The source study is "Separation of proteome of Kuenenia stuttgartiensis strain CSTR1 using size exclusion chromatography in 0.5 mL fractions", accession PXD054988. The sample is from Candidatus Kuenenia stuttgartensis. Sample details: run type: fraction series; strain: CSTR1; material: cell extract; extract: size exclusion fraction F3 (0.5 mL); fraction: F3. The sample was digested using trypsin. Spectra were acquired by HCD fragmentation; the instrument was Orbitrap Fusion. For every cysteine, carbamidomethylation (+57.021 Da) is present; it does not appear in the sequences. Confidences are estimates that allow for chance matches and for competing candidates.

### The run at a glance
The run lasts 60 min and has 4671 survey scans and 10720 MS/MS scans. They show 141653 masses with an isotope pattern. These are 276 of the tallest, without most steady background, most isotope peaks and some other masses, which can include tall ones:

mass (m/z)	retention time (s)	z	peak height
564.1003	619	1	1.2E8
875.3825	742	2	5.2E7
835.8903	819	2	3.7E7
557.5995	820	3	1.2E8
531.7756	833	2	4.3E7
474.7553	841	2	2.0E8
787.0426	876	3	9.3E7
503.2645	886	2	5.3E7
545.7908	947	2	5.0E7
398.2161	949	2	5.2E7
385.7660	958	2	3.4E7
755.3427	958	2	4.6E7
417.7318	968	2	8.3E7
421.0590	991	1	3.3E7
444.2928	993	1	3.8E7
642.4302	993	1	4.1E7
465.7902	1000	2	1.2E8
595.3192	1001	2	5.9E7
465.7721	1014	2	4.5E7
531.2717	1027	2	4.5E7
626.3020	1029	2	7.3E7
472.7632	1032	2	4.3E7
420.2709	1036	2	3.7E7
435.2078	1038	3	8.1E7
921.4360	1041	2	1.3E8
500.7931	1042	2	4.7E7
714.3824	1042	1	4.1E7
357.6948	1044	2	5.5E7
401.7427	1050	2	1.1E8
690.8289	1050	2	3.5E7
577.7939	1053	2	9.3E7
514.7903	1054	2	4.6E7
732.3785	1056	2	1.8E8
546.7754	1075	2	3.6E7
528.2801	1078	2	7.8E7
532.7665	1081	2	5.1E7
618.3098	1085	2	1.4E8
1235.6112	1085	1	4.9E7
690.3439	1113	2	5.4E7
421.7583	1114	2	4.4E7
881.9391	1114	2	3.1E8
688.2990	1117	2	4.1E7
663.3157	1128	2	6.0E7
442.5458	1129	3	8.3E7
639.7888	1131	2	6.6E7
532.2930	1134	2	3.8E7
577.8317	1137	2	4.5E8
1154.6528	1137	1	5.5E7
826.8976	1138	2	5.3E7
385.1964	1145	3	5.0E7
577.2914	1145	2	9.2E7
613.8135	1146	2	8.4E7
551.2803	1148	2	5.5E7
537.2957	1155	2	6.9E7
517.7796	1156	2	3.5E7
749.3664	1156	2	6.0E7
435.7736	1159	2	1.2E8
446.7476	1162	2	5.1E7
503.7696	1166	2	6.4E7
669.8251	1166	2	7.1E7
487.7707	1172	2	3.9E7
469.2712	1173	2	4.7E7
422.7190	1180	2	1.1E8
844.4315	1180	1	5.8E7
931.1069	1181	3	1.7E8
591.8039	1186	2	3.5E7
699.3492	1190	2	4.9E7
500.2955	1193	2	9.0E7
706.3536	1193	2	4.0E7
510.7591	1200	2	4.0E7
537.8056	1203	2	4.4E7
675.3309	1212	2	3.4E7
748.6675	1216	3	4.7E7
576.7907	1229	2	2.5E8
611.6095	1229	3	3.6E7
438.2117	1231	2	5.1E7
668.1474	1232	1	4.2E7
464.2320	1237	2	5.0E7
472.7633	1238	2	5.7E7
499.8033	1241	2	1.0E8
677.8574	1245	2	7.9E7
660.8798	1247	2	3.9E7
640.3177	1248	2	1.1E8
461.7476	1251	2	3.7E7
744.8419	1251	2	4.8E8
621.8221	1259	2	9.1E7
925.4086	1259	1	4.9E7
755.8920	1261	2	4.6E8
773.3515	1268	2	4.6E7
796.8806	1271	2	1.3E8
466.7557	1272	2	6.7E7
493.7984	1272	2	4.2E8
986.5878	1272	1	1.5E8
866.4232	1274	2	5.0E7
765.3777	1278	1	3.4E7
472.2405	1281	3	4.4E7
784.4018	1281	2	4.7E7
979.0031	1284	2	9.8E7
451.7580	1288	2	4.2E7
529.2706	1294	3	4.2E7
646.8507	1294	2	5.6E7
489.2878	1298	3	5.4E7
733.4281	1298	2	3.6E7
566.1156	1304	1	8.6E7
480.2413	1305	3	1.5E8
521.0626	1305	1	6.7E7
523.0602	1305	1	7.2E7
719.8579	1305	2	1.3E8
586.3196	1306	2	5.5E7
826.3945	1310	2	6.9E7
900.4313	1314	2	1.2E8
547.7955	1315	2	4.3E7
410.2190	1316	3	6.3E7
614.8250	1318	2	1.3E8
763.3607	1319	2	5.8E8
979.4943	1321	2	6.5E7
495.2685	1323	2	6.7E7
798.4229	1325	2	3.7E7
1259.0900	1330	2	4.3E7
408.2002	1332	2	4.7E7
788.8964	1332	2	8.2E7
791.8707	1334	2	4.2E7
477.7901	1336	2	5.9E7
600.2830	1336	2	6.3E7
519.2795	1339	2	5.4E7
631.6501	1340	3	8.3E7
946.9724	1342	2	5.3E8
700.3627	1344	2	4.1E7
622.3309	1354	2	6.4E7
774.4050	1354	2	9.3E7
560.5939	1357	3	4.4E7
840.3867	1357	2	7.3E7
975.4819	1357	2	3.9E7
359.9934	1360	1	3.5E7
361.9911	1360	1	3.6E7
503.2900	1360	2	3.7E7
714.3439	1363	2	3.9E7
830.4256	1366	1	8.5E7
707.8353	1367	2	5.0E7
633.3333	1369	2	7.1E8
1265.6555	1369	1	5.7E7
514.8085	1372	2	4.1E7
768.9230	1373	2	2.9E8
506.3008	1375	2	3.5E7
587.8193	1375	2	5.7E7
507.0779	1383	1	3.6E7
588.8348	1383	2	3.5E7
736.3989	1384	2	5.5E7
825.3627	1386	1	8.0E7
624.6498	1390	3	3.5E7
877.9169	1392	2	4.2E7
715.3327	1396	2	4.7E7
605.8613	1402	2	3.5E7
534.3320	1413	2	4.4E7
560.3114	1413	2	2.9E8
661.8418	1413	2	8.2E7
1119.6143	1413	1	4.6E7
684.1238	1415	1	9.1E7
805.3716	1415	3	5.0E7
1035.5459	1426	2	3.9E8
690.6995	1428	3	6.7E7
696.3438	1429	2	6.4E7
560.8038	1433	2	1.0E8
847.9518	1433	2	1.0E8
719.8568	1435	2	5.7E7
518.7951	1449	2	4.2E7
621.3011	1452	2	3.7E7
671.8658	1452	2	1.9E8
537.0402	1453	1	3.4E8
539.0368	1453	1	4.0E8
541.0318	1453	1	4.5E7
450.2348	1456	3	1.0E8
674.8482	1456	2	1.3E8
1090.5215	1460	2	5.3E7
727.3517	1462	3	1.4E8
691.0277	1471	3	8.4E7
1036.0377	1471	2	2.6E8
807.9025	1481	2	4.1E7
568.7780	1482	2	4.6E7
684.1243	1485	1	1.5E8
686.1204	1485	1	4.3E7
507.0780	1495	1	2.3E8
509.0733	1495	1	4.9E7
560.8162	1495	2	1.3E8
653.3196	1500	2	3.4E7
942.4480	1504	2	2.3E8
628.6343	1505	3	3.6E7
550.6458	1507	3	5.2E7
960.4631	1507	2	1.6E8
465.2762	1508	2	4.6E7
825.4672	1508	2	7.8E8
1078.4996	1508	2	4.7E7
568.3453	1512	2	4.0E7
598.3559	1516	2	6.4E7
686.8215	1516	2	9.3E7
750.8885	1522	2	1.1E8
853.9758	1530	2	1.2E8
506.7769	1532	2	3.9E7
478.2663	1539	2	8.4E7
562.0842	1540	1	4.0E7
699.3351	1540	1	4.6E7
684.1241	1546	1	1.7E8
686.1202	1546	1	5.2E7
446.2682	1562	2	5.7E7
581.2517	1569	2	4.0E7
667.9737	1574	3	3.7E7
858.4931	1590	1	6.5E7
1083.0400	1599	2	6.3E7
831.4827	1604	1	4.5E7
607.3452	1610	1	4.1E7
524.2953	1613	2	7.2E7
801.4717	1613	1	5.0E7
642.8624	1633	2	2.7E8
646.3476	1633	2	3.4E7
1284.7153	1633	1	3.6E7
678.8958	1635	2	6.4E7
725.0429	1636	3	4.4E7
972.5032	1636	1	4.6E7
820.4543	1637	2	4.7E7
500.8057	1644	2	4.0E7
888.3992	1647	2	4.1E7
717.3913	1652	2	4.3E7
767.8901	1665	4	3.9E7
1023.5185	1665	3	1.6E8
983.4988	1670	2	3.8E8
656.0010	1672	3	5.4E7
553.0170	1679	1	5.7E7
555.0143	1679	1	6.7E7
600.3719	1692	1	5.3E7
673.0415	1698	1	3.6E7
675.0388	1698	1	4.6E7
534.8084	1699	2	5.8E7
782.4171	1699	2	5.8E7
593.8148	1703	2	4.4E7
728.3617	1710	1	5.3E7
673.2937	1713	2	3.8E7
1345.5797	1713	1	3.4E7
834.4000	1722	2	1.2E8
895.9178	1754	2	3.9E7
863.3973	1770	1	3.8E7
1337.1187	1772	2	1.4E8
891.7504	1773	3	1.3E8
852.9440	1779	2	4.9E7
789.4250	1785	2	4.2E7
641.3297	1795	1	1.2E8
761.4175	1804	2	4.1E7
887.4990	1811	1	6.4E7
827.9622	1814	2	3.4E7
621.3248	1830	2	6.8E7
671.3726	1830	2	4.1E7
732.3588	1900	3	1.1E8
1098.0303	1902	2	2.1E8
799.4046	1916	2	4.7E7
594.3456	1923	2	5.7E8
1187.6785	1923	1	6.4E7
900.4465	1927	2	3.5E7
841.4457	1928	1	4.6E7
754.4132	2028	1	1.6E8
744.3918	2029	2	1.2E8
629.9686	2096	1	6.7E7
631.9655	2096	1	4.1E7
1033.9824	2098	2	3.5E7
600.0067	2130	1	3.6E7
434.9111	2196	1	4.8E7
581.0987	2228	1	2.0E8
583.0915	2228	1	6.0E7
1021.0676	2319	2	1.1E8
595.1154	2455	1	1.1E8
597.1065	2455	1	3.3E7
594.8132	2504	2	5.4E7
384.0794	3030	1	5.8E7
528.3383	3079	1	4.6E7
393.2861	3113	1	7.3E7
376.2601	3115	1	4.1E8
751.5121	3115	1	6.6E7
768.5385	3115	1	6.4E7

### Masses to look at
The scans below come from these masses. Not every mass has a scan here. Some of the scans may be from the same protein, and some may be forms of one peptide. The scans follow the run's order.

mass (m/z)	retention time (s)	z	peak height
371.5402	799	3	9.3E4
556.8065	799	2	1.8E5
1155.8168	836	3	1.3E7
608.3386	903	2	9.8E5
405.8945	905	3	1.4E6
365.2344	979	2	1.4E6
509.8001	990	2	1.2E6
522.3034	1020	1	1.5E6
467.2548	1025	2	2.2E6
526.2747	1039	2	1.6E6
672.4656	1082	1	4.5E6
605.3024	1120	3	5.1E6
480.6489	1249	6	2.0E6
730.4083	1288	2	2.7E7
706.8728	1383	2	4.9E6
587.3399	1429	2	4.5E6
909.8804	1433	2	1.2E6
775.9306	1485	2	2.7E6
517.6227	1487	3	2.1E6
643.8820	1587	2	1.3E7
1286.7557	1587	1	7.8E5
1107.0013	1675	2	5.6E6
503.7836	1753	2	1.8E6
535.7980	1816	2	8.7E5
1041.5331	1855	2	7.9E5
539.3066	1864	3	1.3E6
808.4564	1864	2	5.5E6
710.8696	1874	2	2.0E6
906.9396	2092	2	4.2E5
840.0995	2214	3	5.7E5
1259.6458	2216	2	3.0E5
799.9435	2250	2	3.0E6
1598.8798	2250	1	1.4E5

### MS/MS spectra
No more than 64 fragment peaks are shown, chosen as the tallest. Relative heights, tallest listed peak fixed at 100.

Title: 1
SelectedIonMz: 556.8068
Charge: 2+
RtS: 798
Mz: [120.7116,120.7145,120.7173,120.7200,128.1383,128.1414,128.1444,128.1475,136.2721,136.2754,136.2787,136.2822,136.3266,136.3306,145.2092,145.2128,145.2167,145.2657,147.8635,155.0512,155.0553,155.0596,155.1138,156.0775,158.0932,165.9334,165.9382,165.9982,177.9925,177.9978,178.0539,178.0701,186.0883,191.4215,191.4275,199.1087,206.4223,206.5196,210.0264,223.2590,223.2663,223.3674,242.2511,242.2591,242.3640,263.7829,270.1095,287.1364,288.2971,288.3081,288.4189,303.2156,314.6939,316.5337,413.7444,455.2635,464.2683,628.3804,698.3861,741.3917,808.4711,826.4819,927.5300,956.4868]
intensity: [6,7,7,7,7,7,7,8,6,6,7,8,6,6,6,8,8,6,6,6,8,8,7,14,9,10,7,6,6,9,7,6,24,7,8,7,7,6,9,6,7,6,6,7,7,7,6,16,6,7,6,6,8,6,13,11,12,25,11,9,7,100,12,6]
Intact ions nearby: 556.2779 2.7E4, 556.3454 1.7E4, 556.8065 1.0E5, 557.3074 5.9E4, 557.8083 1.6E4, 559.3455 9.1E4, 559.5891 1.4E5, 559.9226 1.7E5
Peak assignments:
y2 +RK: 303.22
y5 +PID: 628.38
y5^2+: 314.69
y7 +PT: 826.48
y7^2+: 413.74
y8 +T: 927.53
y8^2+: 464.27
b2 +NA: 186.09
b3 +T: 287.14
y7-H2O: 808.47
y8-H2O^2+: 455.26
b3-NH3: 270.11
a2: 158.09
internal TP: 199.11
Candidate peptides:
  NATPTPIDRK | 90%
Source protein: Uncharacterized protein (KSMBR1_3544, A0A2C9CMJ5, Kuenenia stuttgartiensis)

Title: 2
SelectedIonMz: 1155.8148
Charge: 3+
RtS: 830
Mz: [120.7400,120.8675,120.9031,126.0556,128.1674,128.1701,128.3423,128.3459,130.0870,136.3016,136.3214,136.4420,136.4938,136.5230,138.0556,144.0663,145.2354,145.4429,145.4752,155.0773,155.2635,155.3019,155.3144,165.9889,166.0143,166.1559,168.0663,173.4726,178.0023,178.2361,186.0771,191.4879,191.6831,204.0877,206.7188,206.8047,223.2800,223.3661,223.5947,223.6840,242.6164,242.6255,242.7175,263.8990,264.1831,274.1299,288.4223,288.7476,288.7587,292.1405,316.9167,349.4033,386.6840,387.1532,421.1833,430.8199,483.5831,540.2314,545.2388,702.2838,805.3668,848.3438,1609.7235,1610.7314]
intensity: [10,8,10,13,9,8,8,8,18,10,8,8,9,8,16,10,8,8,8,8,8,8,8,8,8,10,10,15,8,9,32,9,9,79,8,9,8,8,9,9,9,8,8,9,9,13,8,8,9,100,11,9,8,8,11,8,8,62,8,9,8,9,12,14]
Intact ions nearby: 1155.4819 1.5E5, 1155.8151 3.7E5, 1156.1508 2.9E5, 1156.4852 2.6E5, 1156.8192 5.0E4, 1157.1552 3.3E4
Peak assignments: none made
Candidate peptides: none found

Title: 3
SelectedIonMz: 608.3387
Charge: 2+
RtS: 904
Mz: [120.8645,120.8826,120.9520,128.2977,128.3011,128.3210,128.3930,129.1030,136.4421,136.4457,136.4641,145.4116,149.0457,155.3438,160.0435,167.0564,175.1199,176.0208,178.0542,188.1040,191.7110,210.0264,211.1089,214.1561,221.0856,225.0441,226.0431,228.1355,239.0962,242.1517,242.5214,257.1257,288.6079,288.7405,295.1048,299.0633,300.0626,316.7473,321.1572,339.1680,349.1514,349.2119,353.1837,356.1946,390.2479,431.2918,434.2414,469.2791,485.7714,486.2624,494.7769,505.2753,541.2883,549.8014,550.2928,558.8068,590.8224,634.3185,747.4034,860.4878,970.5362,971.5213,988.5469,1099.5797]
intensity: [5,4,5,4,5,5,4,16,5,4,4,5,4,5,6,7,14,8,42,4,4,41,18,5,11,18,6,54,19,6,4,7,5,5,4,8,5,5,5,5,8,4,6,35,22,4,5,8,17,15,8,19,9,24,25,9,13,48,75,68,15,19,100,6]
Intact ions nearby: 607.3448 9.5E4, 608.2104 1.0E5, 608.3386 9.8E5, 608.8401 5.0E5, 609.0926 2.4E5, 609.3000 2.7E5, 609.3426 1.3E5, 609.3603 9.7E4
Peak assignments:
y1 +R: 175.12
y3 +SK: 390.25
y4 +D: 505.28
y5 +E: 634.32
y6 +I: 747.40
y7 +L: 860.49
y8 +Q: 988.55
y8^2+: 494.78
y9^2+ +Q: 558.81
b2 +VQ: 228.14
b3 +Q: 356.19
b4 +L: 469.28
y8-H2O: 970.54
y8-NH3: 971.52
y8-H2O^2+: 485.77
y8-NH3^2+: 486.26
y9-NH3: 1099.58
y9-H2O^2+: 549.80
y9-NH3^2+: 550.29
b2-NH3: 211.11
b3-NH3: 339.17
internal QL-CO: 214.16
internal QL: 242.15
internal QQ: 257.13
Candidate peptides:
  VQQLIEDSKR | 99%
Source protein: Ribonuclease Y (rny, Q1PVG9, Kuenenia stuttgartiensis)

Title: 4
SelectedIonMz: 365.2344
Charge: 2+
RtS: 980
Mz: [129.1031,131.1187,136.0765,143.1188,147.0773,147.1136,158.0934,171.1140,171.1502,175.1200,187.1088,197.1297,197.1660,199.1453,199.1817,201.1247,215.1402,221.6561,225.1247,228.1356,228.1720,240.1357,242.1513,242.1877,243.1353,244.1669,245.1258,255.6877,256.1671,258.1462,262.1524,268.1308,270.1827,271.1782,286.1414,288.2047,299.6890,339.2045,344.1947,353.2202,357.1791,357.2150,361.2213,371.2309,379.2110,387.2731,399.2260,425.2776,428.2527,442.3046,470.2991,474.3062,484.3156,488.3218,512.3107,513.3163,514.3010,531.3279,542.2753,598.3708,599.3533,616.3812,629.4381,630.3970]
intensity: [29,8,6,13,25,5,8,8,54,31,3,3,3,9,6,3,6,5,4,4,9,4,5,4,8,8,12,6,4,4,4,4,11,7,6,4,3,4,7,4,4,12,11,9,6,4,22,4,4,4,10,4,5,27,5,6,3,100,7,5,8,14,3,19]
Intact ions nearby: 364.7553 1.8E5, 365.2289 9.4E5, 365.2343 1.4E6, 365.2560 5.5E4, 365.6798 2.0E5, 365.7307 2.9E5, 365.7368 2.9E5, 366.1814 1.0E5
Peak assignments:
y1 +R: 175.12
y2 +S: 262.15
y3 +V: 361.22
y4 +I: 474.31
y5 +G: 531.33
y6 +V: 630.40
b2 +VV: 199.15
b3 +G: 256.17
y1-NH3: 158.09
y2-NH3: 245.13
y3-NH3: 344.19
y5-H2O: 513.32
y5-NH3: 514.30
a2: 171.15
a3: 228.17
internal GI-CO: 143.12
internal GI: 171.11
internal VS: 187.11
internal VGI: 270.18
internal GIVS: 357.22
Candidate peptides:
  VVGIVSR | 99%
Source protein: CBS domain-containing protein (KsCSTR_14440, Q1Q1B0, Kuenenia stuttgartiensis)

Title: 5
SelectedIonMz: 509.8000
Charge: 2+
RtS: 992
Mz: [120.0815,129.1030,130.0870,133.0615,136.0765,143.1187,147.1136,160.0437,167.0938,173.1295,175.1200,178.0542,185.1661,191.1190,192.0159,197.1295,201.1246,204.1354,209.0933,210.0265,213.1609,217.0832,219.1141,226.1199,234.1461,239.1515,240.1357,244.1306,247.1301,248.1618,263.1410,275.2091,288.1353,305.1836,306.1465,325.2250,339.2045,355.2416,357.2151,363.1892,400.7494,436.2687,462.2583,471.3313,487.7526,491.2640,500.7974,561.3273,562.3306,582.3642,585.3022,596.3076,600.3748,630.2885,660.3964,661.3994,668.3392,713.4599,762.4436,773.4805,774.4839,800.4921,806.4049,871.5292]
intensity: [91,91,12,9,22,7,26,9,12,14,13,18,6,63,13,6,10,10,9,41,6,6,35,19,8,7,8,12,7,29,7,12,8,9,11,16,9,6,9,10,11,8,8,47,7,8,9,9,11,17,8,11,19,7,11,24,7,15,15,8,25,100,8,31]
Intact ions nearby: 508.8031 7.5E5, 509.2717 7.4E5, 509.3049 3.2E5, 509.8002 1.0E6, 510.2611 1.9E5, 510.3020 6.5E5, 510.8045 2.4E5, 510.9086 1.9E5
Peak assignments:
y1 +K: 147.11
y2 +K: 275.21
y4 +PV: 471.33
y5 +E: 600.37
y6 +I: 713.46
y7 +S: 800.49
y7^2+: 400.75
y8 +A: 871.53
y8^2+: 436.27
b2 +FA: 219.11
b3 +S: 306.15
y1-H2O: 129.10
y1-NH3: 130.09
y5-H2O: 582.36
b3-H2O: 288.14
a2: 191.12
parent-H2O^2+: 500.80
internal SI-CO: 173.13
internal PV: 197.13
internal SI: 201.12
internal PVK: 325.23
immonium F: 120.08
Candidate peptides:
  FASIEPVKK | 99%
Source protein: Putative membrane protein (KsCSTR_05260, Q1Q050, Kuenenia stuttgartiensis)

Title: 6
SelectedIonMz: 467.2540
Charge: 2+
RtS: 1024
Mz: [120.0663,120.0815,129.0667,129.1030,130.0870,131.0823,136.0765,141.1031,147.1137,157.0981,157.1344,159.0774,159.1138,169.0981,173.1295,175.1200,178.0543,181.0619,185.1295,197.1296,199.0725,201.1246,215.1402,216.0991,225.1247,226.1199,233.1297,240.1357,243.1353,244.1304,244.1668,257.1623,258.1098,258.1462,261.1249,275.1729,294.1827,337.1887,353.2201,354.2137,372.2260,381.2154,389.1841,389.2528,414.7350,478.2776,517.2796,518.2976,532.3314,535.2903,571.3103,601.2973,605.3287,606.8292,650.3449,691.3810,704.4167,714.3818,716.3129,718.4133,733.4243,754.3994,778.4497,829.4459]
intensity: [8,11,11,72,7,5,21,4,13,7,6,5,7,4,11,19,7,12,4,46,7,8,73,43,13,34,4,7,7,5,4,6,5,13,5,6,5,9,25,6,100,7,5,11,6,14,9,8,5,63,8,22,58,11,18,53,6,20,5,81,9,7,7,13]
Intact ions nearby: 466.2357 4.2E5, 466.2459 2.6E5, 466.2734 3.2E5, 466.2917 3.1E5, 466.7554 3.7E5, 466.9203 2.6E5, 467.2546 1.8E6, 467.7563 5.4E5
Peak assignments:
y1 +K: 147.11
y2 +Q: 275.17
y3 +P: 372.23
y4 +Y: 535.29
y6 +GV: 691.38
b2 +EI: 243.14
y1-H2O: 129.10
y1-NH3: 130.09
y2-H2O: 257.16
y2-NH3: 258.15
y3-H2O: 354.21
y4-H2O: 517.28
b2-H2O: 225.12
b4-H2O: 381.22
a2: 215.14
internal YPQ: 389.18
immonium Y: 136.08
Candidate peptides:
  EIGVYPQK | 90%

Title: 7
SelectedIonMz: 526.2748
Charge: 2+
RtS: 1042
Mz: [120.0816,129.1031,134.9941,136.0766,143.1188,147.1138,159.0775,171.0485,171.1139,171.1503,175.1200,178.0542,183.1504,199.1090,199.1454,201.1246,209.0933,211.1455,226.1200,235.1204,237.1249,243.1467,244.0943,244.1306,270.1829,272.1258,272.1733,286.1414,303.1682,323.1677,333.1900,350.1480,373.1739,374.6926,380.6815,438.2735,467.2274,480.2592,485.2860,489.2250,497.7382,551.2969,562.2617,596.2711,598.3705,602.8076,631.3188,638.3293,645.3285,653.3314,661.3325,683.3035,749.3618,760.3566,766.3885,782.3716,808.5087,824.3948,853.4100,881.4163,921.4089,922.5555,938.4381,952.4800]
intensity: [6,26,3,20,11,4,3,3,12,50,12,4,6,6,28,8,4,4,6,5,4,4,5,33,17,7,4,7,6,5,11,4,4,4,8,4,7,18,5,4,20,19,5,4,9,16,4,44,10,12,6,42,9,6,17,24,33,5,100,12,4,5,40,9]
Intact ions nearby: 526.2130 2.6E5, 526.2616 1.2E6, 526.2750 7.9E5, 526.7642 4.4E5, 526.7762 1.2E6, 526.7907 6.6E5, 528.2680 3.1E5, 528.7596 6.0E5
Peak assignments:
y1 +R: 175.12
y3 +YE: 467.23
y4 +E: 596.27
y5 +S: 683.30
y6 +V: 782.37
y7 +A: 853.41
y8 +V: 952.48
b2 +VV: 199.15
b3 +A: 270.18
b5-H2O: 438.27
a2: 171.15
immonium Y: 136.08
Candidate peptides:
  VVAVSEYER | 99%
Source protein: Putative glutamate dehydrogenase (NAD(P)(+)) (KsCSTR_14430, Q1Q1B2, Kuenenia stuttgartiensis)

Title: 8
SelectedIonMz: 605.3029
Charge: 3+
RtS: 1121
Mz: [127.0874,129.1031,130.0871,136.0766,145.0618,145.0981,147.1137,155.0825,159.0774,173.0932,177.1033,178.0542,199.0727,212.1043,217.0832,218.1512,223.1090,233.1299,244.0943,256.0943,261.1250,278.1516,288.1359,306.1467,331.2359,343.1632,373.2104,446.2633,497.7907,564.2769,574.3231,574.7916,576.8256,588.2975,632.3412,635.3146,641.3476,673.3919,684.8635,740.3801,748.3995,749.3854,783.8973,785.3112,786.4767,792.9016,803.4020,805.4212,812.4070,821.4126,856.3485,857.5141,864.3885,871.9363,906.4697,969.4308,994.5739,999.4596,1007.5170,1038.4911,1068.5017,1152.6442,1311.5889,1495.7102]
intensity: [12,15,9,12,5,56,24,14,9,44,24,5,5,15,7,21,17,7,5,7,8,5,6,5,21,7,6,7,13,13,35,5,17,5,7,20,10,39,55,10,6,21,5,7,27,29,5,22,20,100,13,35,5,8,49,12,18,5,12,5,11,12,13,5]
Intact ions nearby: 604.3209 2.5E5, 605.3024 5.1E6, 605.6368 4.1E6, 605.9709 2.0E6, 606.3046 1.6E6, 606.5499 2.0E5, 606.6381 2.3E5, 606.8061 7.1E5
Peak assignments:
y1 +K: 147.11
y2 +A: 218.15
y3 +L: 331.24
y4 +D: 446.26
y6 +GA: 574.32
y7 +V: 673.39
y8 +I: 786.48
y9 +A: 857.51
y10 +H: 994.57
y10^2+: 497.79
y12 +GT: 1152.64
y12^2+: 576.83
y13^2+ +E: 641.35
y14^2+ +S: 684.86
y15^2+ +E: 749.39
y16^2+ +S: 792.90
y17^2+ +G: 821.41
y18^2+ +T: 871.94
b2 +AT: 173.09
y1-H2O: 129.10
y1-NH3: 130.09
y13-H2O^2+: 632.34
y15-H2O^2+: 740.38
y16-H2O^2+: 783.90
y17-H2O^2+: 812.41
b2-H2O: 155.08
b3-H2O: 212.10
a2: 145.10
internal GS: 145.06
internal TG: 159.08
internal SE-H2O: 199.07
internal SE: 217.08
internal GAD: 244.09
internal VGAD: 343.16
Candidate peptides:
  ATGSESEGTHAIVGADLAK | 50%
  ATGSESEGTHALVGADLAK | 50%
The sequence fits with Ile and with Leu.
Source protein: Ribonuclease Y (rny, Q1PVG9, Kuenenia stuttgartiensis)

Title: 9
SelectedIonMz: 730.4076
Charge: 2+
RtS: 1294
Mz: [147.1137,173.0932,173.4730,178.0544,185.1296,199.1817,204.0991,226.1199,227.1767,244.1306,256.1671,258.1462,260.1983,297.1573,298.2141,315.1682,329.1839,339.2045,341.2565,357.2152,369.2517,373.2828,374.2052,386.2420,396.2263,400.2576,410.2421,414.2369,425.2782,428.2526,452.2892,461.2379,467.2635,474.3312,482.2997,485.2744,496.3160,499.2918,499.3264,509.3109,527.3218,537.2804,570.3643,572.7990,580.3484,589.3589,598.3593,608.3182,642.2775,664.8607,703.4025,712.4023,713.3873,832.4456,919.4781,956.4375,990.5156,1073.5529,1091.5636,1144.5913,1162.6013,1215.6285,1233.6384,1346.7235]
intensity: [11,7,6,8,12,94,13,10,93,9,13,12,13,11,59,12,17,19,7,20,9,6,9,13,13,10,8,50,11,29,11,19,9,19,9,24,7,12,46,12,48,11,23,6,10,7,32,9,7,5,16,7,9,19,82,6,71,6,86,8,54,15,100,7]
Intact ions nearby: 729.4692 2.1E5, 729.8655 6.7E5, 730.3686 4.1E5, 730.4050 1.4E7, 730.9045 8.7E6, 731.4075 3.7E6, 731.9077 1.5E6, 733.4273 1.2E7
Peak assignments:
y1 +K: 147.11
y2 +I: 260.20
y3 +I: 373.28
y4 +T: 474.33
y5 +D: 589.36
y6 +N: 703.40
y7 +E: 832.45
y8 +S: 919.48
y9 +A: 990.52
y10 +T: 1091.56
y11 +A: 1162.60
y12 +A: 1233.64
y13 +L: 1346.72
b2 +IL: 227.18
b3 +A: 298.21
b4 +A: 369.25
y10-H2O: 1073.55
y10-H2O^2+: 537.28
y11-H2O: 1144.59
y11-H2O^2+: 572.80
y12-H2O: 1215.63
y12-H2O^2+: 608.32
y13-H2O^2+: 664.86
b5-H2O: 452.29
a2: 199.18
a4: 341.26
internal AT: 173.09
internal LA: 185.13
internal AAT-H2O: 226.12
internal AAT: 244.13
internal LAA: 256.17
internal AATA: 315.17
internal LAAT: 357.22
Candidate peptides:
  ILAATASENDTIIK | 90%
Source protein: CBS domain-containing protein (KsCSTR_14440, Q1Q1B0, Kuenenia stuttgartiensis)

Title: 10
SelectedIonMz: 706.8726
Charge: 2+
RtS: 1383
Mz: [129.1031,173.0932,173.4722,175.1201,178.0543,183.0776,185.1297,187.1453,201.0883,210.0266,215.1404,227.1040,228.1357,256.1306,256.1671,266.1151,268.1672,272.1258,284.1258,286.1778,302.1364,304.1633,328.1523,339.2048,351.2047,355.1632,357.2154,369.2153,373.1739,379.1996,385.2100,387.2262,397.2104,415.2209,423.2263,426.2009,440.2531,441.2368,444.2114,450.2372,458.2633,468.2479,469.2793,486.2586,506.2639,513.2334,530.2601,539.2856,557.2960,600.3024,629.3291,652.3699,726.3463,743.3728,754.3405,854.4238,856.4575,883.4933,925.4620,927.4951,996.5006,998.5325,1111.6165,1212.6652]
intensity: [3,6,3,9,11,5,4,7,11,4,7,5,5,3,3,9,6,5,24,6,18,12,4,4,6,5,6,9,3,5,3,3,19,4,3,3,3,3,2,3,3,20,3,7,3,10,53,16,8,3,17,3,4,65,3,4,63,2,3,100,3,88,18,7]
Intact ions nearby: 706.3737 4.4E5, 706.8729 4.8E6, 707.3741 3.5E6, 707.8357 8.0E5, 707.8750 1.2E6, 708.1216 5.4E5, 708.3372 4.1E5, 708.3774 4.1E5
Peak assignments:
y1 +R: 175.12
y2 +E: 304.16
y4 +PE: 530.26
y5 +V: 629.33
y6 +N: 743.37
y7 +I: 856.46
y8 +A: 927.50
y9 +A: 998.53
y10 +L: 1111.62
y11 +T: 1212.67
b2 +EA: 201.09
b3 +T: 302.14
b4 +L: 415.22
b5 +A: 486.26
b6 +A: 557.30
b9 +INV: 883.49
y4-NH3: 513.23
y6-NH3: 726.35
b2-H2O: 183.08
b3-H2O: 284.13
b4-H2O: 397.21
b5-H2O: 468.25
b6-H2O: 539.29
b7-H2O: 652.37
a2: 173.09
a4: 387.23
a5: 458.26
internal LA: 185.13
internal TL-CO: 187.15
internal TL: 215.14
internal PE: 227.10
internal IN: 228.14
internal LAA: 256.17
internal ATL-H2O: 268.17
internal ATL: 286.18
internal ATLA: 357.22
Candidate peptides:
  EATLAAINVPEER | 99%
Source protein: siroheme decarboxylase (nirD/nirG, Q1PXI2, Kuenenia stuttgartiensis)

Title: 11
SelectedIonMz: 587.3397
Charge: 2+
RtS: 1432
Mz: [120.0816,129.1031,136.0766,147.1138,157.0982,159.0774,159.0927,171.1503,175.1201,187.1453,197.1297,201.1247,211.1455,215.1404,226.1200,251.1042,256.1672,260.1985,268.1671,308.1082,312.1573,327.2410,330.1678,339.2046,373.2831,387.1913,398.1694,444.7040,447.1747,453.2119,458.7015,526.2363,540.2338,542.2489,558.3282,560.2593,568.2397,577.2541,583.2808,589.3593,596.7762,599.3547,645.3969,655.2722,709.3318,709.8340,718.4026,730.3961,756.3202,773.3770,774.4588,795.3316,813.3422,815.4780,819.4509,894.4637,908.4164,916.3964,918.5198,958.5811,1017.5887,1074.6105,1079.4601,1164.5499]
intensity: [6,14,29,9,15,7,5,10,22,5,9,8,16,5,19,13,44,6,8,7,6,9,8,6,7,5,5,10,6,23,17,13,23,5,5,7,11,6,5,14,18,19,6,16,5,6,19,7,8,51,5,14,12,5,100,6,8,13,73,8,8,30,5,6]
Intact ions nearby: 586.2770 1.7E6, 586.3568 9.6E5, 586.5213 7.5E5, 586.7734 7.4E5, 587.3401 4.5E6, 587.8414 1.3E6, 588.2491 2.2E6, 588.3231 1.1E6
Peak assignments:
y1 +K: 147.11
y2 +L: 260.20
y3 +L: 373.28
y5 +TD: 589.36
y6 +E: 718.40
y7 +T: 819.45
y8 +V: 918.52
y9 +V: 1017.59
y10 +G: 1074.61
b2 +VG: 157.10
b3 +V: 256.17
a2: 129.10
internal VTE-H2O: 312.16
internal VTE: 330.17
internal TETD: 447.17
Candidate peptides:
  VGVVTETDLLK | 99%
Source protein: CBS domain-containing protein (KsCSTR_14440, Q1Q1B0, Kuenenia stuttgartiensis)

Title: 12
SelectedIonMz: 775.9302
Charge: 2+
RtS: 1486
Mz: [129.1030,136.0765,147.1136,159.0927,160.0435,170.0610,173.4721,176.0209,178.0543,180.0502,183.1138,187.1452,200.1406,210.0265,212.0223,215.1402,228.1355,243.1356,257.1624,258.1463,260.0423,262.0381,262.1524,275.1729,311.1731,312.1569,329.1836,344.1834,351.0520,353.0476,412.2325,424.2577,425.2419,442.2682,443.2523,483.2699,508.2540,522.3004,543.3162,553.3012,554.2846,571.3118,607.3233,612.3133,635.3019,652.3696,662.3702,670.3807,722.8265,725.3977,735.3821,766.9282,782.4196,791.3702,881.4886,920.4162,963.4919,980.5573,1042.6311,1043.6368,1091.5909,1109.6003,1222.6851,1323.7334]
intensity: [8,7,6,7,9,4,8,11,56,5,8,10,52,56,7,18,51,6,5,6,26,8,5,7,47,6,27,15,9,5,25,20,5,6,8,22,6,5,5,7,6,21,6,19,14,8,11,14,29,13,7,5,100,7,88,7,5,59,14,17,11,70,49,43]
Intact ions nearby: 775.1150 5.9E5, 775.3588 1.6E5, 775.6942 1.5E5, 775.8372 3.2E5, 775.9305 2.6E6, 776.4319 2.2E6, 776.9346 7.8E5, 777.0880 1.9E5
Peak assignments:
y1 +K: 147.11
y2 +Q: 275.17
y3 +H: 412.23
y4 +A: 483.27
y5 +E: 612.31
y6 +L: 725.40
y7 +G: 782.42
y8 +V: 881.49
y9 +V: 980.56
y10 +E: 1109.60
y11 +L: 1222.69
y12 +T: 1323.73
y12^2+: 662.37
b2 +NL: 228.14
b3 +T: 329.18
b4 +L: 442.27
b5 +E: 571.31
b6 +V: 670.38
y1-H2O: 129.10
y2-H2O: 257.16
y2-NH3: 258.15
y10-H2O: 1091.59
b3-H2O: 311.17
b3-NH3: 312.16
b4-H2O: 424.26
b4-NH3: 425.24
b5-H2O: 553.30
b5-NH3: 554.28
b6-H2O: 652.37
a2: 200.14
a5: 543.32
parent-H2O^2+: 766.93
internal LT-CO: 187.15
internal LT: 215.14
internal LE: 243.14
internal TLE: 344.18
internal TLEV: 443.25
Candidate peptides:
  NLTLEVVGLEAHQK | 99%
Source protein: Putative membrane protein (KsCSTR_05260, Q1Q050, Kuenenia stuttgartiensis)

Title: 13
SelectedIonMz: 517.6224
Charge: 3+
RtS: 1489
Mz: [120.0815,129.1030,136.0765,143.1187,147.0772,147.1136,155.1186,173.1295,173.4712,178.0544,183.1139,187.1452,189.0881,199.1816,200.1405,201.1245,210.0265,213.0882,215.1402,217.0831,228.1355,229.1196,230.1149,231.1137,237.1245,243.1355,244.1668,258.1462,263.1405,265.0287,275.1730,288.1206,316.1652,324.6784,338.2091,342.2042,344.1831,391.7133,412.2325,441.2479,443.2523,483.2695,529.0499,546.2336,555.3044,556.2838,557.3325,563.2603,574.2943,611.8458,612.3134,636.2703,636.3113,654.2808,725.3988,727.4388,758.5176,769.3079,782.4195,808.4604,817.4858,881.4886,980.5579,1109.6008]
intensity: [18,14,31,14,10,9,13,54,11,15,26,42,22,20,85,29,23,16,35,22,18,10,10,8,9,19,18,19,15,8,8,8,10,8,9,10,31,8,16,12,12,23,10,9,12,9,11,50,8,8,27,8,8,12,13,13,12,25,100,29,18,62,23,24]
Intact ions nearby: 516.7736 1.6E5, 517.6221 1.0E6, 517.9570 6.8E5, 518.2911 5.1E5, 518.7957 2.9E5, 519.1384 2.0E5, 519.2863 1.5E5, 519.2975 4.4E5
Same neutral mass as scan 12, in a different charge state and at about the same time. Recurring here: that scan's y3, y4, y5, y6, y7, y8, y9 and y10.
Peak assignments:
y1 +K: 147.11
y2 +Q: 275.17
y3 +H: 412.23
y4 +A: 483.27
y5 +E: 612.31
y6 +L: 725.40
y7 +G: 782.42
y7^2+: 391.71
y8 +V: 881.49
y8^2+: 441.25
y9 +V: 980.56
y10 +E: 1109.60
y10^2+: 555.30
y11^2+ +L: 611.85
b2 +NL: 228.14
y1-H2O: 129.10
y2-NH3: 258.15
b8-H2O: 808.46
a2: 200.14
internal LEV: 342.20
internal TLE: 344.18
internal TLEV: 443.25
Candidate peptides:
  NLTLEVVGLEAHQK | 99%
Source protein: Putative membrane protein (KsCSTR_05260, Q1Q050, Kuenenia stuttgartiensis)

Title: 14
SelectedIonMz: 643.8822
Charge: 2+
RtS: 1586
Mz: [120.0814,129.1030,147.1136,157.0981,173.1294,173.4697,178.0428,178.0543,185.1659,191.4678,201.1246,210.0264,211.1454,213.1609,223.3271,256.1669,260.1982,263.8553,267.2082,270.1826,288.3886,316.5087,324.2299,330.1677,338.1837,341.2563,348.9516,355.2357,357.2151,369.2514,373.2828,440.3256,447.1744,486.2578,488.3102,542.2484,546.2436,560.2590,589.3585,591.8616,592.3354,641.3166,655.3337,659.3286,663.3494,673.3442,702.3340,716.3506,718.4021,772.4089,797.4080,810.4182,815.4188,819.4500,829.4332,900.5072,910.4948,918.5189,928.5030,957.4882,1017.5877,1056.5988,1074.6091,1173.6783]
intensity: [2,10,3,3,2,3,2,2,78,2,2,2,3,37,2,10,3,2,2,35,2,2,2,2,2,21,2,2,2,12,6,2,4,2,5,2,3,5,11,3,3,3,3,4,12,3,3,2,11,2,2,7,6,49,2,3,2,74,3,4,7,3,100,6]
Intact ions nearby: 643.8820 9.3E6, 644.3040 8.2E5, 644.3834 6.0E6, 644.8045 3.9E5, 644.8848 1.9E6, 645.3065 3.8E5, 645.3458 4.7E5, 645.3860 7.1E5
Relative to scan 11, this peptide measures about 113.09 Da heavier. Shared peaks include scan 11's y2, y3, y5, y6, y7, y8, y9 and y10. Moved by the same mass: scan 11's b2 to 270.18 (b3 here), b3 to 369.25 (b4 here).
Peak assignments:
y1 +K: 147.11
y2 +L: 260.20
y3 +L: 373.28
y4 +D: 488.31
y5 +T: 589.36
y6 +E: 718.40
y7 +T: 819.45
y8 +V: 918.52
y9 +V: 1017.59
y10 +G: 1074.61
y11 +V: 1173.68
b2 +LV: 213.16
b3 +G: 270.18
b4 +V: 369.25
y1-H2O: 129.10
y8-H2O: 900.51
y10-H2O: 1056.60
a2: 185.17
a4: 341.26
internal VG: 157.10
internal VT-CO: 173.13
internal VT: 201.12
internal VGV: 256.17
internal VTE: 330.17
internal VGVV: 355.24
internal GVVT: 357.22
internal TETD: 447.17
Candidate peptides:
  LVGVVTETDLLK | 99%
Source protein: CBS domain-containing protein (KsCSTR_14440, Q1Q1B0, Kuenenia stuttgartiensis)

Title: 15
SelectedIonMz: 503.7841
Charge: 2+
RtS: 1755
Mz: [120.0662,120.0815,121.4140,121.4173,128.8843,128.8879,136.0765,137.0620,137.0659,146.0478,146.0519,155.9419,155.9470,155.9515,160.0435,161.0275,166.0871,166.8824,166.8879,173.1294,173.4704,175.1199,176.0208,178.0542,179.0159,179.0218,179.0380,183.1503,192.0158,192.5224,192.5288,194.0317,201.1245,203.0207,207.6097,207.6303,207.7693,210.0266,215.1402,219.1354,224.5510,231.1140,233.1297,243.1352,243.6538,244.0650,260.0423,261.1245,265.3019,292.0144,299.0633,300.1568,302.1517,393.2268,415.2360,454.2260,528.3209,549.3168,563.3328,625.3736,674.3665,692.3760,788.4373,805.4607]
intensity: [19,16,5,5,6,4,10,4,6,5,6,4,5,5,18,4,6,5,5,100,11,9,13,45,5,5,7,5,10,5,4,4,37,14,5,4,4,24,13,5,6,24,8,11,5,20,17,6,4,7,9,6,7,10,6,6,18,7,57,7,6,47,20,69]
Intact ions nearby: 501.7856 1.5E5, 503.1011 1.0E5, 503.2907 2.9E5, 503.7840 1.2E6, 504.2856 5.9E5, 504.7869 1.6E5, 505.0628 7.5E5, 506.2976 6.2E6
Peak assignments: none made
Candidate peptides: no reliable match

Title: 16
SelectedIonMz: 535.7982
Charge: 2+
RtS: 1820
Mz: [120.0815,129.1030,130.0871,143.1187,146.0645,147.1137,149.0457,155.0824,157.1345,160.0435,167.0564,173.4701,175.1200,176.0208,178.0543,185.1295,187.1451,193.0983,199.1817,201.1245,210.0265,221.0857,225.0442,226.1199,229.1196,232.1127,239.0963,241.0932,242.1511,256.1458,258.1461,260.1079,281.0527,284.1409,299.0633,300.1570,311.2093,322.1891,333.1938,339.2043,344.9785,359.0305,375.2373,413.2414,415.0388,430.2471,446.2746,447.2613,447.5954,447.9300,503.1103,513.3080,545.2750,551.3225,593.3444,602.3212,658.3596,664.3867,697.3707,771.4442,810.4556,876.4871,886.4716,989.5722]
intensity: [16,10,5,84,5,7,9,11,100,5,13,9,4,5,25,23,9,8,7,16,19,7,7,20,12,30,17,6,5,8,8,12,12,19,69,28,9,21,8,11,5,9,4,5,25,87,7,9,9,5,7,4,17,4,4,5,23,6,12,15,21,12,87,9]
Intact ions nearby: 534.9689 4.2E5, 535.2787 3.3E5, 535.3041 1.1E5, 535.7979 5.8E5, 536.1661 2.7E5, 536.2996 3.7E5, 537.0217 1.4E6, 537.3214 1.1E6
Peak assignments:
y1 +K: 147.11
y2 +W: 333.19
y3 +P: 430.25
y4 +D: 545.28
y5 +L: 658.36
y6 +I: 771.44
y7 +D: 886.47
b2 +AI: 185.13
b3 +D: 300.16
b4 +I: 413.24
y1-H2O: 129.10
y1-NH3: 130.09
a2: 157.13
Candidate peptides:
  AIDILDPWK | 99%
Source protein: Putative membrane protein (KsCSTR_05260, Q1Q050, Kuenenia stuttgartiensis)

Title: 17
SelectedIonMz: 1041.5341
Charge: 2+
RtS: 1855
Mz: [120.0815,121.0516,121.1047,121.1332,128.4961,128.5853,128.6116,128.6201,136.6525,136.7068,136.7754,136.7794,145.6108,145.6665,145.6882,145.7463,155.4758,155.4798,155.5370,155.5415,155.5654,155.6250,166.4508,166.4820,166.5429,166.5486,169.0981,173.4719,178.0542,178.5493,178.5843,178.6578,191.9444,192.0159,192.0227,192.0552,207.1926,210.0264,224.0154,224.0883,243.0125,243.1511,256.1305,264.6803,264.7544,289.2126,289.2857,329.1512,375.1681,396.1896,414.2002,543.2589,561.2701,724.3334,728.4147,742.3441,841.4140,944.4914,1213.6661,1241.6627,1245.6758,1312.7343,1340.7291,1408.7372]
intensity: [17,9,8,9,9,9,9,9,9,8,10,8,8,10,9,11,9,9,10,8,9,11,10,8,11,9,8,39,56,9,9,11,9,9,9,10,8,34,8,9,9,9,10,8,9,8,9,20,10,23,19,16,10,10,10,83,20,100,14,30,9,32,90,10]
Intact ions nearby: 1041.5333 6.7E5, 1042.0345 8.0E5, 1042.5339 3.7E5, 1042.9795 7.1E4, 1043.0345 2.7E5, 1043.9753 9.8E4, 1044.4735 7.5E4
Peak assignments:
y2 +FY: 329.15
y7: 742.34
y8 +V: 841.41
b6: 728.41
b8 +TD: 944.49
b11 +PTV: 1241.66
b12 +V: 1340.73
y7-H2O: 724.33
a11: 1213.67
a12: 1312.73
internal PAS: 256.13
internal PASGT: 414.20
internal PASGTF: 561.27
immonium F: 120.08
Candidate peptides:
  IRDIMVTDPTVVPASGTFY | 90%
Source protein: CBS domain-containing protein (KsCSTR_14440, Q1Q1B0, Kuenenia stuttgartiensis)

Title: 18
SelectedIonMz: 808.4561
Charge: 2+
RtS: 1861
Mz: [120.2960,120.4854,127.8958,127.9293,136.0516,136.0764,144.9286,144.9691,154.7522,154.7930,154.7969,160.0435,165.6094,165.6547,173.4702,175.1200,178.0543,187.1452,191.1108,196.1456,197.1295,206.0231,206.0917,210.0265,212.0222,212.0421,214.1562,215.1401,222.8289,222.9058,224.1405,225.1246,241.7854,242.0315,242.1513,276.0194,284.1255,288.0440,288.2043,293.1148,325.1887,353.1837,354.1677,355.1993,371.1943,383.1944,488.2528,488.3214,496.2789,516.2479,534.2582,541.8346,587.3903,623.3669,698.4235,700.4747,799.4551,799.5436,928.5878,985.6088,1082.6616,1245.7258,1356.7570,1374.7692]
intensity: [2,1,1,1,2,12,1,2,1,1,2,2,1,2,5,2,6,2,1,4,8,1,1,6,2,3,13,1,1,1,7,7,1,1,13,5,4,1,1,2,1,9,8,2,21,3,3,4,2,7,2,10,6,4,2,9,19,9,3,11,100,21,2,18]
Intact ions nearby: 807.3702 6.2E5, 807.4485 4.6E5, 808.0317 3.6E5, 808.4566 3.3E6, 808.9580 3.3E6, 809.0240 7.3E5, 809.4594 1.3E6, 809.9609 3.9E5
Peak assignments:
y1 +R: 175.12
y2 +I: 288.20
y4 +TV: 488.32
y5 +V: 587.39
y6 +I: 700.47
y7 +V: 799.54
y8 +E: 928.59
y9 +G: 985.61
y10 +P: 1082.66
y10^2+: 541.83
y11 +Y: 1245.73
y11^2+: 623.37
y12 +E: 1374.77
b2 +QL: 242.15
b3 +E: 371.19
b4 +Y: 534.26
y12-H2O: 1356.76
b2-H2O: 224.14
b2-NH3: 225.12
b3-H2O: 353.18
b3-NH3: 354.17
b4-H2O: 516.25
a2: 214.16
parent-H2O^2+: 799.46
internal PGE: 284.13
internal EY: 293.11
internal PGEV: 383.19
internal PGEVI: 496.28
immonium Y: 136.08
Candidate peptides:
  QLEYPGEVIVTVIR | 99%
Source protein: Ribonuclease Y (rny, Q1PVG9, Kuenenia stuttgartiensis)

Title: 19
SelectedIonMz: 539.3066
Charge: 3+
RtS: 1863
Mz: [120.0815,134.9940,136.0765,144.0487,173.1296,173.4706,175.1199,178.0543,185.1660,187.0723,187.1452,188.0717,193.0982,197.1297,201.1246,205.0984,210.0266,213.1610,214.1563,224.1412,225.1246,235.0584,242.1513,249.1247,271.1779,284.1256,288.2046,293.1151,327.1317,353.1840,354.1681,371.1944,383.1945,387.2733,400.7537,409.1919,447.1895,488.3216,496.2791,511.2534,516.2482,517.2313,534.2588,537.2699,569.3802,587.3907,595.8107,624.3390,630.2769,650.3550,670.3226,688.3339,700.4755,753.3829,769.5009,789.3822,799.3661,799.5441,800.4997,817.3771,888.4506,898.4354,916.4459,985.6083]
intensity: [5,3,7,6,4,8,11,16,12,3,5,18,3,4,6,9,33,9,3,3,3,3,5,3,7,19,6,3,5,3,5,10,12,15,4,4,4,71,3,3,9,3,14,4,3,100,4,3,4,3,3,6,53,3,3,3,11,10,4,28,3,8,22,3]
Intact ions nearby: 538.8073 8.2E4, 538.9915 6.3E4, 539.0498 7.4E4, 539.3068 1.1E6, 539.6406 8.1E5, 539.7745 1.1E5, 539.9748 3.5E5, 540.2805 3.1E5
Same neutral mass as scan 18, in a different charge state and at about the same time. The peaks in common include that scan's b4, y1, y2, y4, y5, y6, y7 and y9.
Peak assignments:
y1 +R: 175.12
y2 +I: 288.20
y3 +V: 387.27
y4 +T: 488.32
y5 +V: 587.39
y6 +I: 700.48
y7 +V: 799.54
y9 +GE: 985.61
b2 +QL: 242.15
b3 +E: 371.19
b4 +Y: 534.26
b6 +PG: 688.33
b7 +E: 817.38
b8 +V: 916.45
y2-NH3: 271.18
y5-H2O: 569.38
b2-H2O: 224.14
b2-NH3: 225.12
b3-H2O: 353.18
b3-NH3: 354.17
b4-H2O: 516.25
b4-NH3: 517.23
b6-H2O: 670.32
b7-H2O: 799.37
b8-H2O: 898.44
a2: 214.16
a7: 789.38
a8: 888.45
internal VT-CO: 173.13
internal VI-CO: 185.17
internal GE: 187.07
internal VT: 201.12
internal VI: 213.16
internal PGE: 284.13
internal EY: 293.12
internal PGEV: 383.19
internal EYPG: 447.19
internal PGEVI: 496.28
immonium Y: 136.08
Candidate peptides:
  QLEYPGEVIVTVIR | 99%
Source protein: Ribonuclease Y (rny, Q1PVG9, Kuenenia stuttgartiensis)

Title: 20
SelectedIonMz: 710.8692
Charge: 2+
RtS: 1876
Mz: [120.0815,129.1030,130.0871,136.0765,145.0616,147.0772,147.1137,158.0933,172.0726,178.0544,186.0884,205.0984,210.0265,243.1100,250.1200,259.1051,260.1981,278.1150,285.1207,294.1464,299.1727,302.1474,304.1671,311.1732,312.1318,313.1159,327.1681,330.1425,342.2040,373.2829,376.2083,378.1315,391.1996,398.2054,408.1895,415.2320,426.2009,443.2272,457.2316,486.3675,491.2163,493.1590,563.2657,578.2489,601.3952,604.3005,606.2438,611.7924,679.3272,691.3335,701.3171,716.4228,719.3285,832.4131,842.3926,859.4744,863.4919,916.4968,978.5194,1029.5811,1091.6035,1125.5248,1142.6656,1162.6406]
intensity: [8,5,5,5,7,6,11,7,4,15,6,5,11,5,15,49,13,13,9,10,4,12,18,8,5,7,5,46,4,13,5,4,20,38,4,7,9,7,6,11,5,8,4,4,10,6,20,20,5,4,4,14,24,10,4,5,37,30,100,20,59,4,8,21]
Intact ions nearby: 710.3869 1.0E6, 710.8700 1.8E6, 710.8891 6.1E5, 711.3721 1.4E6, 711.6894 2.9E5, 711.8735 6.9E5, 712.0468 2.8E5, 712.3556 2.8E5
Peak assignments:
y1 +K: 147.11
y2 +I: 260.20
y3 +L: 373.28
y4 +L: 486.37
y5 +D: 601.40
y6 +D: 716.42
y7 +F: 863.49
y8 +D: 978.52
y9 +L: 1091.60
y10 +A: 1162.64
b2 +SG: 145.06
b3 +N: 259.11
b4 +A: 330.14
b5 +L: 443.23
y1-H2O: 129.10
y1-NH3: 130.09
b4-H2O: 312.13
b4-NH3: 313.12
b5-NH3: 426.20
a4: 302.15
a5: 415.23
internal NA-CO: 158.09
internal GN: 172.07
internal NA: 186.09
internal GNA: 243.11
internal NAL: 299.17
internal DLL: 342.20
internal DFD: 378.13
internal DDLL: 457.23
internal LDFD: 491.22
internal DFDD: 493.16
immonium F: 120.08
Candidate peptides:
  SGNALDFDDLLIK | 99%
Source protein: DNA 3'-5' helicase (pcrA, Q1PY53, Kuenenia stuttgartiensis)

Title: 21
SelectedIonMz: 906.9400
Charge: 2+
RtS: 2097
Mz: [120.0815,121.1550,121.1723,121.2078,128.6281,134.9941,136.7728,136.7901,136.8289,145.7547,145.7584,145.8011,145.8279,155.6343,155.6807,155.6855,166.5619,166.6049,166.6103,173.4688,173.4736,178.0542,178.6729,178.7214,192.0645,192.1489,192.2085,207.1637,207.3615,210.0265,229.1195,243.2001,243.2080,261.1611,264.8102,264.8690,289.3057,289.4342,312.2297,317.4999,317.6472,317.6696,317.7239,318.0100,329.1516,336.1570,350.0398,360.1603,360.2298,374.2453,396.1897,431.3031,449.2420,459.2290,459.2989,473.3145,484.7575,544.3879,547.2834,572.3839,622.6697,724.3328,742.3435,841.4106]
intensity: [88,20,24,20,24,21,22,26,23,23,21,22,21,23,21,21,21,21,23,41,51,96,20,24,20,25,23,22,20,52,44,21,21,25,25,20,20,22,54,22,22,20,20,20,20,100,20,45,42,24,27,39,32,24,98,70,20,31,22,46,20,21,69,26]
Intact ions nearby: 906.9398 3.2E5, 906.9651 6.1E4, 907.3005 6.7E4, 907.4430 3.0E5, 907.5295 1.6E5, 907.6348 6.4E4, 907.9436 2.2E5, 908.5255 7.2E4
Against scan 17, this peptide measures about 269.19 Da lighter. The peaks in common include that scan's y2, y7 and y8. Moved by the same mass: scan 17's b6 to 459.23 (b4 here).
Peak assignments:
y2 +FY: 329.15
y7: 742.34
y8 +V: 841.41
b2 +DI: 229.12
b3 +M: 360.16
b4 +V: 459.23
y7-H2O: 724.33
immonium F: 120.08
Candidate peptides:
  DIMVTDPTVVPASGTFY | 80%
Source protein: CBS domain-containing protein (KsCSTR_14440, Q1Q1B0, Kuenenia stuttgartiensis), if the peptide is right

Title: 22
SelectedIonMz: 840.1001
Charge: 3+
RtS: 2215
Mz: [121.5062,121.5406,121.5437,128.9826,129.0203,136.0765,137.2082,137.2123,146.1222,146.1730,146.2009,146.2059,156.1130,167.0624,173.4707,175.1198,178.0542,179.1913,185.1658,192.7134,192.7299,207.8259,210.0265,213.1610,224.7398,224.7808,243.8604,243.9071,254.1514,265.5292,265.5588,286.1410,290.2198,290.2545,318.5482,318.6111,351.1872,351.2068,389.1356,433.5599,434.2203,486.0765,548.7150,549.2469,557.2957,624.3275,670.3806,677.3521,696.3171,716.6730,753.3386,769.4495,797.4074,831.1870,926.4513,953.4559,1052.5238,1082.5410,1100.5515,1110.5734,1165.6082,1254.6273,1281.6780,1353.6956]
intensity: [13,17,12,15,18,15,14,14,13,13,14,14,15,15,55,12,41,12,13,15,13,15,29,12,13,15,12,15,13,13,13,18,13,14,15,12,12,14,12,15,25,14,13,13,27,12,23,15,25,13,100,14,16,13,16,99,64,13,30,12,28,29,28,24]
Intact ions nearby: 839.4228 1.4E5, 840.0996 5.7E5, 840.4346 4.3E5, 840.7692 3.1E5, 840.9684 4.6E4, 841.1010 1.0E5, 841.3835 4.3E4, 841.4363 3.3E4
Peak assignments:
y1 +R: 175.12
y3 +CV: 434.22
y4 +D: 549.25
y5 +F: 696.32
y6 +G: 753.34
y8 +LS: 953.46
y9 +V: 1052.52
y10 +I: 1165.61
b6: 557.30
b7 +I: 670.38
b8 +V: 769.45
b11 +DDT: 1100.55
b13 +PG: 1254.63
b14 +V: 1353.70
y11-NH3^2+: 624.33
b11-H2O: 1082.54
internal VI-CO: 185.17
internal VI: 213.16
internal PGV: 254.15
internal GID: 286.14
Candidate peptides:
  ATGIDVIVDDTPGVIVLSGFDCVR | 99%
Source protein: Ribonuclease Y (rny, Q1PVG9, Kuenenia stuttgartiensis)

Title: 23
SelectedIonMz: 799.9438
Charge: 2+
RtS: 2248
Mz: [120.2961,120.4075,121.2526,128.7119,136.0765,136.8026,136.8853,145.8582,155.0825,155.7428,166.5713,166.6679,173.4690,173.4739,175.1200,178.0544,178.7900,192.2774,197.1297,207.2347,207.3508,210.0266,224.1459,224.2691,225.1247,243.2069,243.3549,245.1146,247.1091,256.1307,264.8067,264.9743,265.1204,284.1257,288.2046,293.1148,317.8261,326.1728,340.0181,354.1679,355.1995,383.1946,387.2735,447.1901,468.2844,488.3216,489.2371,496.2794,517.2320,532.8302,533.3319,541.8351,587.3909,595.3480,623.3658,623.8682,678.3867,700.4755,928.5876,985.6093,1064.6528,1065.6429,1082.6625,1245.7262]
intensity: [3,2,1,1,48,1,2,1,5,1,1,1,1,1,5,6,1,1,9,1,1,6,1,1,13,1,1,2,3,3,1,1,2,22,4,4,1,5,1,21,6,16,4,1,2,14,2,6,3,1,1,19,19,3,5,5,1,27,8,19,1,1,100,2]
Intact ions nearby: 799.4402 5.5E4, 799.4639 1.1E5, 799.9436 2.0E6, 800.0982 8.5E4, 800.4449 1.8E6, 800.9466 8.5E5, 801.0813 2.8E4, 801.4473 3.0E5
Relative to scan 18, the neutral mass is about 17.02 Da lighter. Recurring here: scan 18's y5, y6, y8, y9, y10, y10^2+, y11 and y11^2+. Shifted by that mass: scan 18's b2 to 225.12, b3 to 354.17, b4 to 517.23.
Peak assignments:
y1 +R: 175.12
y2 +I: 288.20
y3 +V: 387.27
y4 +T: 488.32
y5 +V: 587.39
y6 +I: 700.48
y8 +EV: 928.59
y9 +G: 985.61
y10 +P: 1082.66
y10^2+: 541.84
y11 +Y: 1245.73
y11^2+: 623.37
b2 +(-17.03)-QL: 225.12
b3 +E: 354.17
b4 +Y: 517.23
y10-H2O: 1064.65
y10-NH3: 1065.64
y10-H2O^2+: 532.83
a2: 197.13
a3: 326.17
a4: 489.24
internal PG: 155.08
internal EY-CO: 265.12
internal PGE: 284.13
internal EY: 293.11
internal PGEV: 383.19
internal EYPG: 447.19
internal PGEVI: 496.28
internal PGEVIV: 595.35
immonium Y: 136.08
y10-H2O^2+ isotope: 533.33
y11^2+ isotope: 623.87
Candidate peptides:
  (-17.03)-QLEYPGEVIVTVIR | 99%
Source protein: Ribonuclease Y (rny, Q1PVG9, Kuenenia stuttgartiensis)

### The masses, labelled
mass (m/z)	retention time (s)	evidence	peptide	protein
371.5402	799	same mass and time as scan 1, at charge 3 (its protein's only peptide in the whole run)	NATPTPIDRK	Uncharacterized protein (A0A2C9CMJ5) (rests on one peptide)
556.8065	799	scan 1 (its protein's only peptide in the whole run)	NATPTPIDRK	Uncharacterized protein (A0A2C9CMJ5) (rests on one peptide)
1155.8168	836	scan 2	not assigned	-
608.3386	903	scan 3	VQQLIEDSKR	rny
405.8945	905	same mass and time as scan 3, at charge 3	VQQLIEDSKR	rny
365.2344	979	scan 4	VVGIVSR	CBS domain-containing protein (Q1Q1B0)
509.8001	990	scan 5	FASIEPVKK	Putative membrane protein (Q1Q050)
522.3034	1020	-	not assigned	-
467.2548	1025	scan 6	EIGVYPQK	-
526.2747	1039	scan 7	VVAVSEYER	Putative glutamate dehydrogenase (NAD(P)(+)) (Q1Q1B2)
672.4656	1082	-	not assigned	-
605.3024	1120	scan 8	ATGSESEGTHAIVGADLAK (I or L uncertain)	rny
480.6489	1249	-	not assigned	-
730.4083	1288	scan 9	ILAATASENDTIIK	CBS domain-containing protein (Q1Q1B0)
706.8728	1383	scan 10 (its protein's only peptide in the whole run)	EATLAAINVPEER	nirD/nirG (rests on one peptide)
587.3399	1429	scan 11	VGVVTETDLLK	CBS domain-containing protein (Q1Q1B0)
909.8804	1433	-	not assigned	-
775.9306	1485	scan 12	NLTLEVVGLEAHQK	Putative membrane protein (Q1Q050)
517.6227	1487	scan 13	NLTLEVVGLEAHQK	Putative membrane protein (Q1Q050)
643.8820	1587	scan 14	LVGVVTETDLLK	CBS domain-containing protein (Q1Q1B0)
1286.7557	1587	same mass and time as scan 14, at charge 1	LVGVVTETDLLK	CBS domain-containing protein (Q1Q1B0)
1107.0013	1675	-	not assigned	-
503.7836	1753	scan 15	not assigned	-
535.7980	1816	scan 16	AIDILDPWK	Putative membrane protein (Q1Q050)
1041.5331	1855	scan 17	IRDIMVTDPTVVPASGTFY	CBS domain-containing protein (Q1Q1B0)
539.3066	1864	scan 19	QLEYPGEVIVTVIR	rny
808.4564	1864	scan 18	QLEYPGEVIVTVIR	rny
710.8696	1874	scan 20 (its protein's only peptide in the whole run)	SGNALDFDDLLIK	pcrA (rests on one peptide)
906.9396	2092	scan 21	DIMVTDPTVVPASGTFY (uncertain)	CBS domain-containing protein (Q1Q1B0), if the peptide is right
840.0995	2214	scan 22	ATGIDVIVDDTPGVIVLSGFDCVR	rny
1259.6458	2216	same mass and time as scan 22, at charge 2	ATGIDVIVDDTPGVIVLSGFDCVR	rny
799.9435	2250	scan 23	(-17.03)-QLEYPGEVIVTVIR	rny
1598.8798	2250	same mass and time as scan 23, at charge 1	(-17.03)-QLEYPGEVIVTVIR	rny

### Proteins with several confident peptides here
- Scans 3, 8, 18, 19, 22 and 23: 4 peptides of Ribonuclease Y (rny, Q1PVG9, Kuenenia stuttgartiensis). These scans cover residues 38-47, 237-260, 371-389 and 496-509 of its 518 residues.
- Scans 4, 9, 11, 14 and 17: 5 peptides of CBS domain-containing protein (KsCSTR_14440, Q1Q1B0, Kuenenia stuttgartiensis). These scans cover residues 3-21, 44-55, 97-110 and 131-137 of its 151 residues. Scan 21 may belong here too.
- Scans 5, 12, 13 and 16: 3 peptides of Putative membrane protein (KsCSTR_05260, Q1Q050, Kuenenia stuttgartiensis). These scans cover residues 302-310, 526-539 and 584-592 of its 652 residues.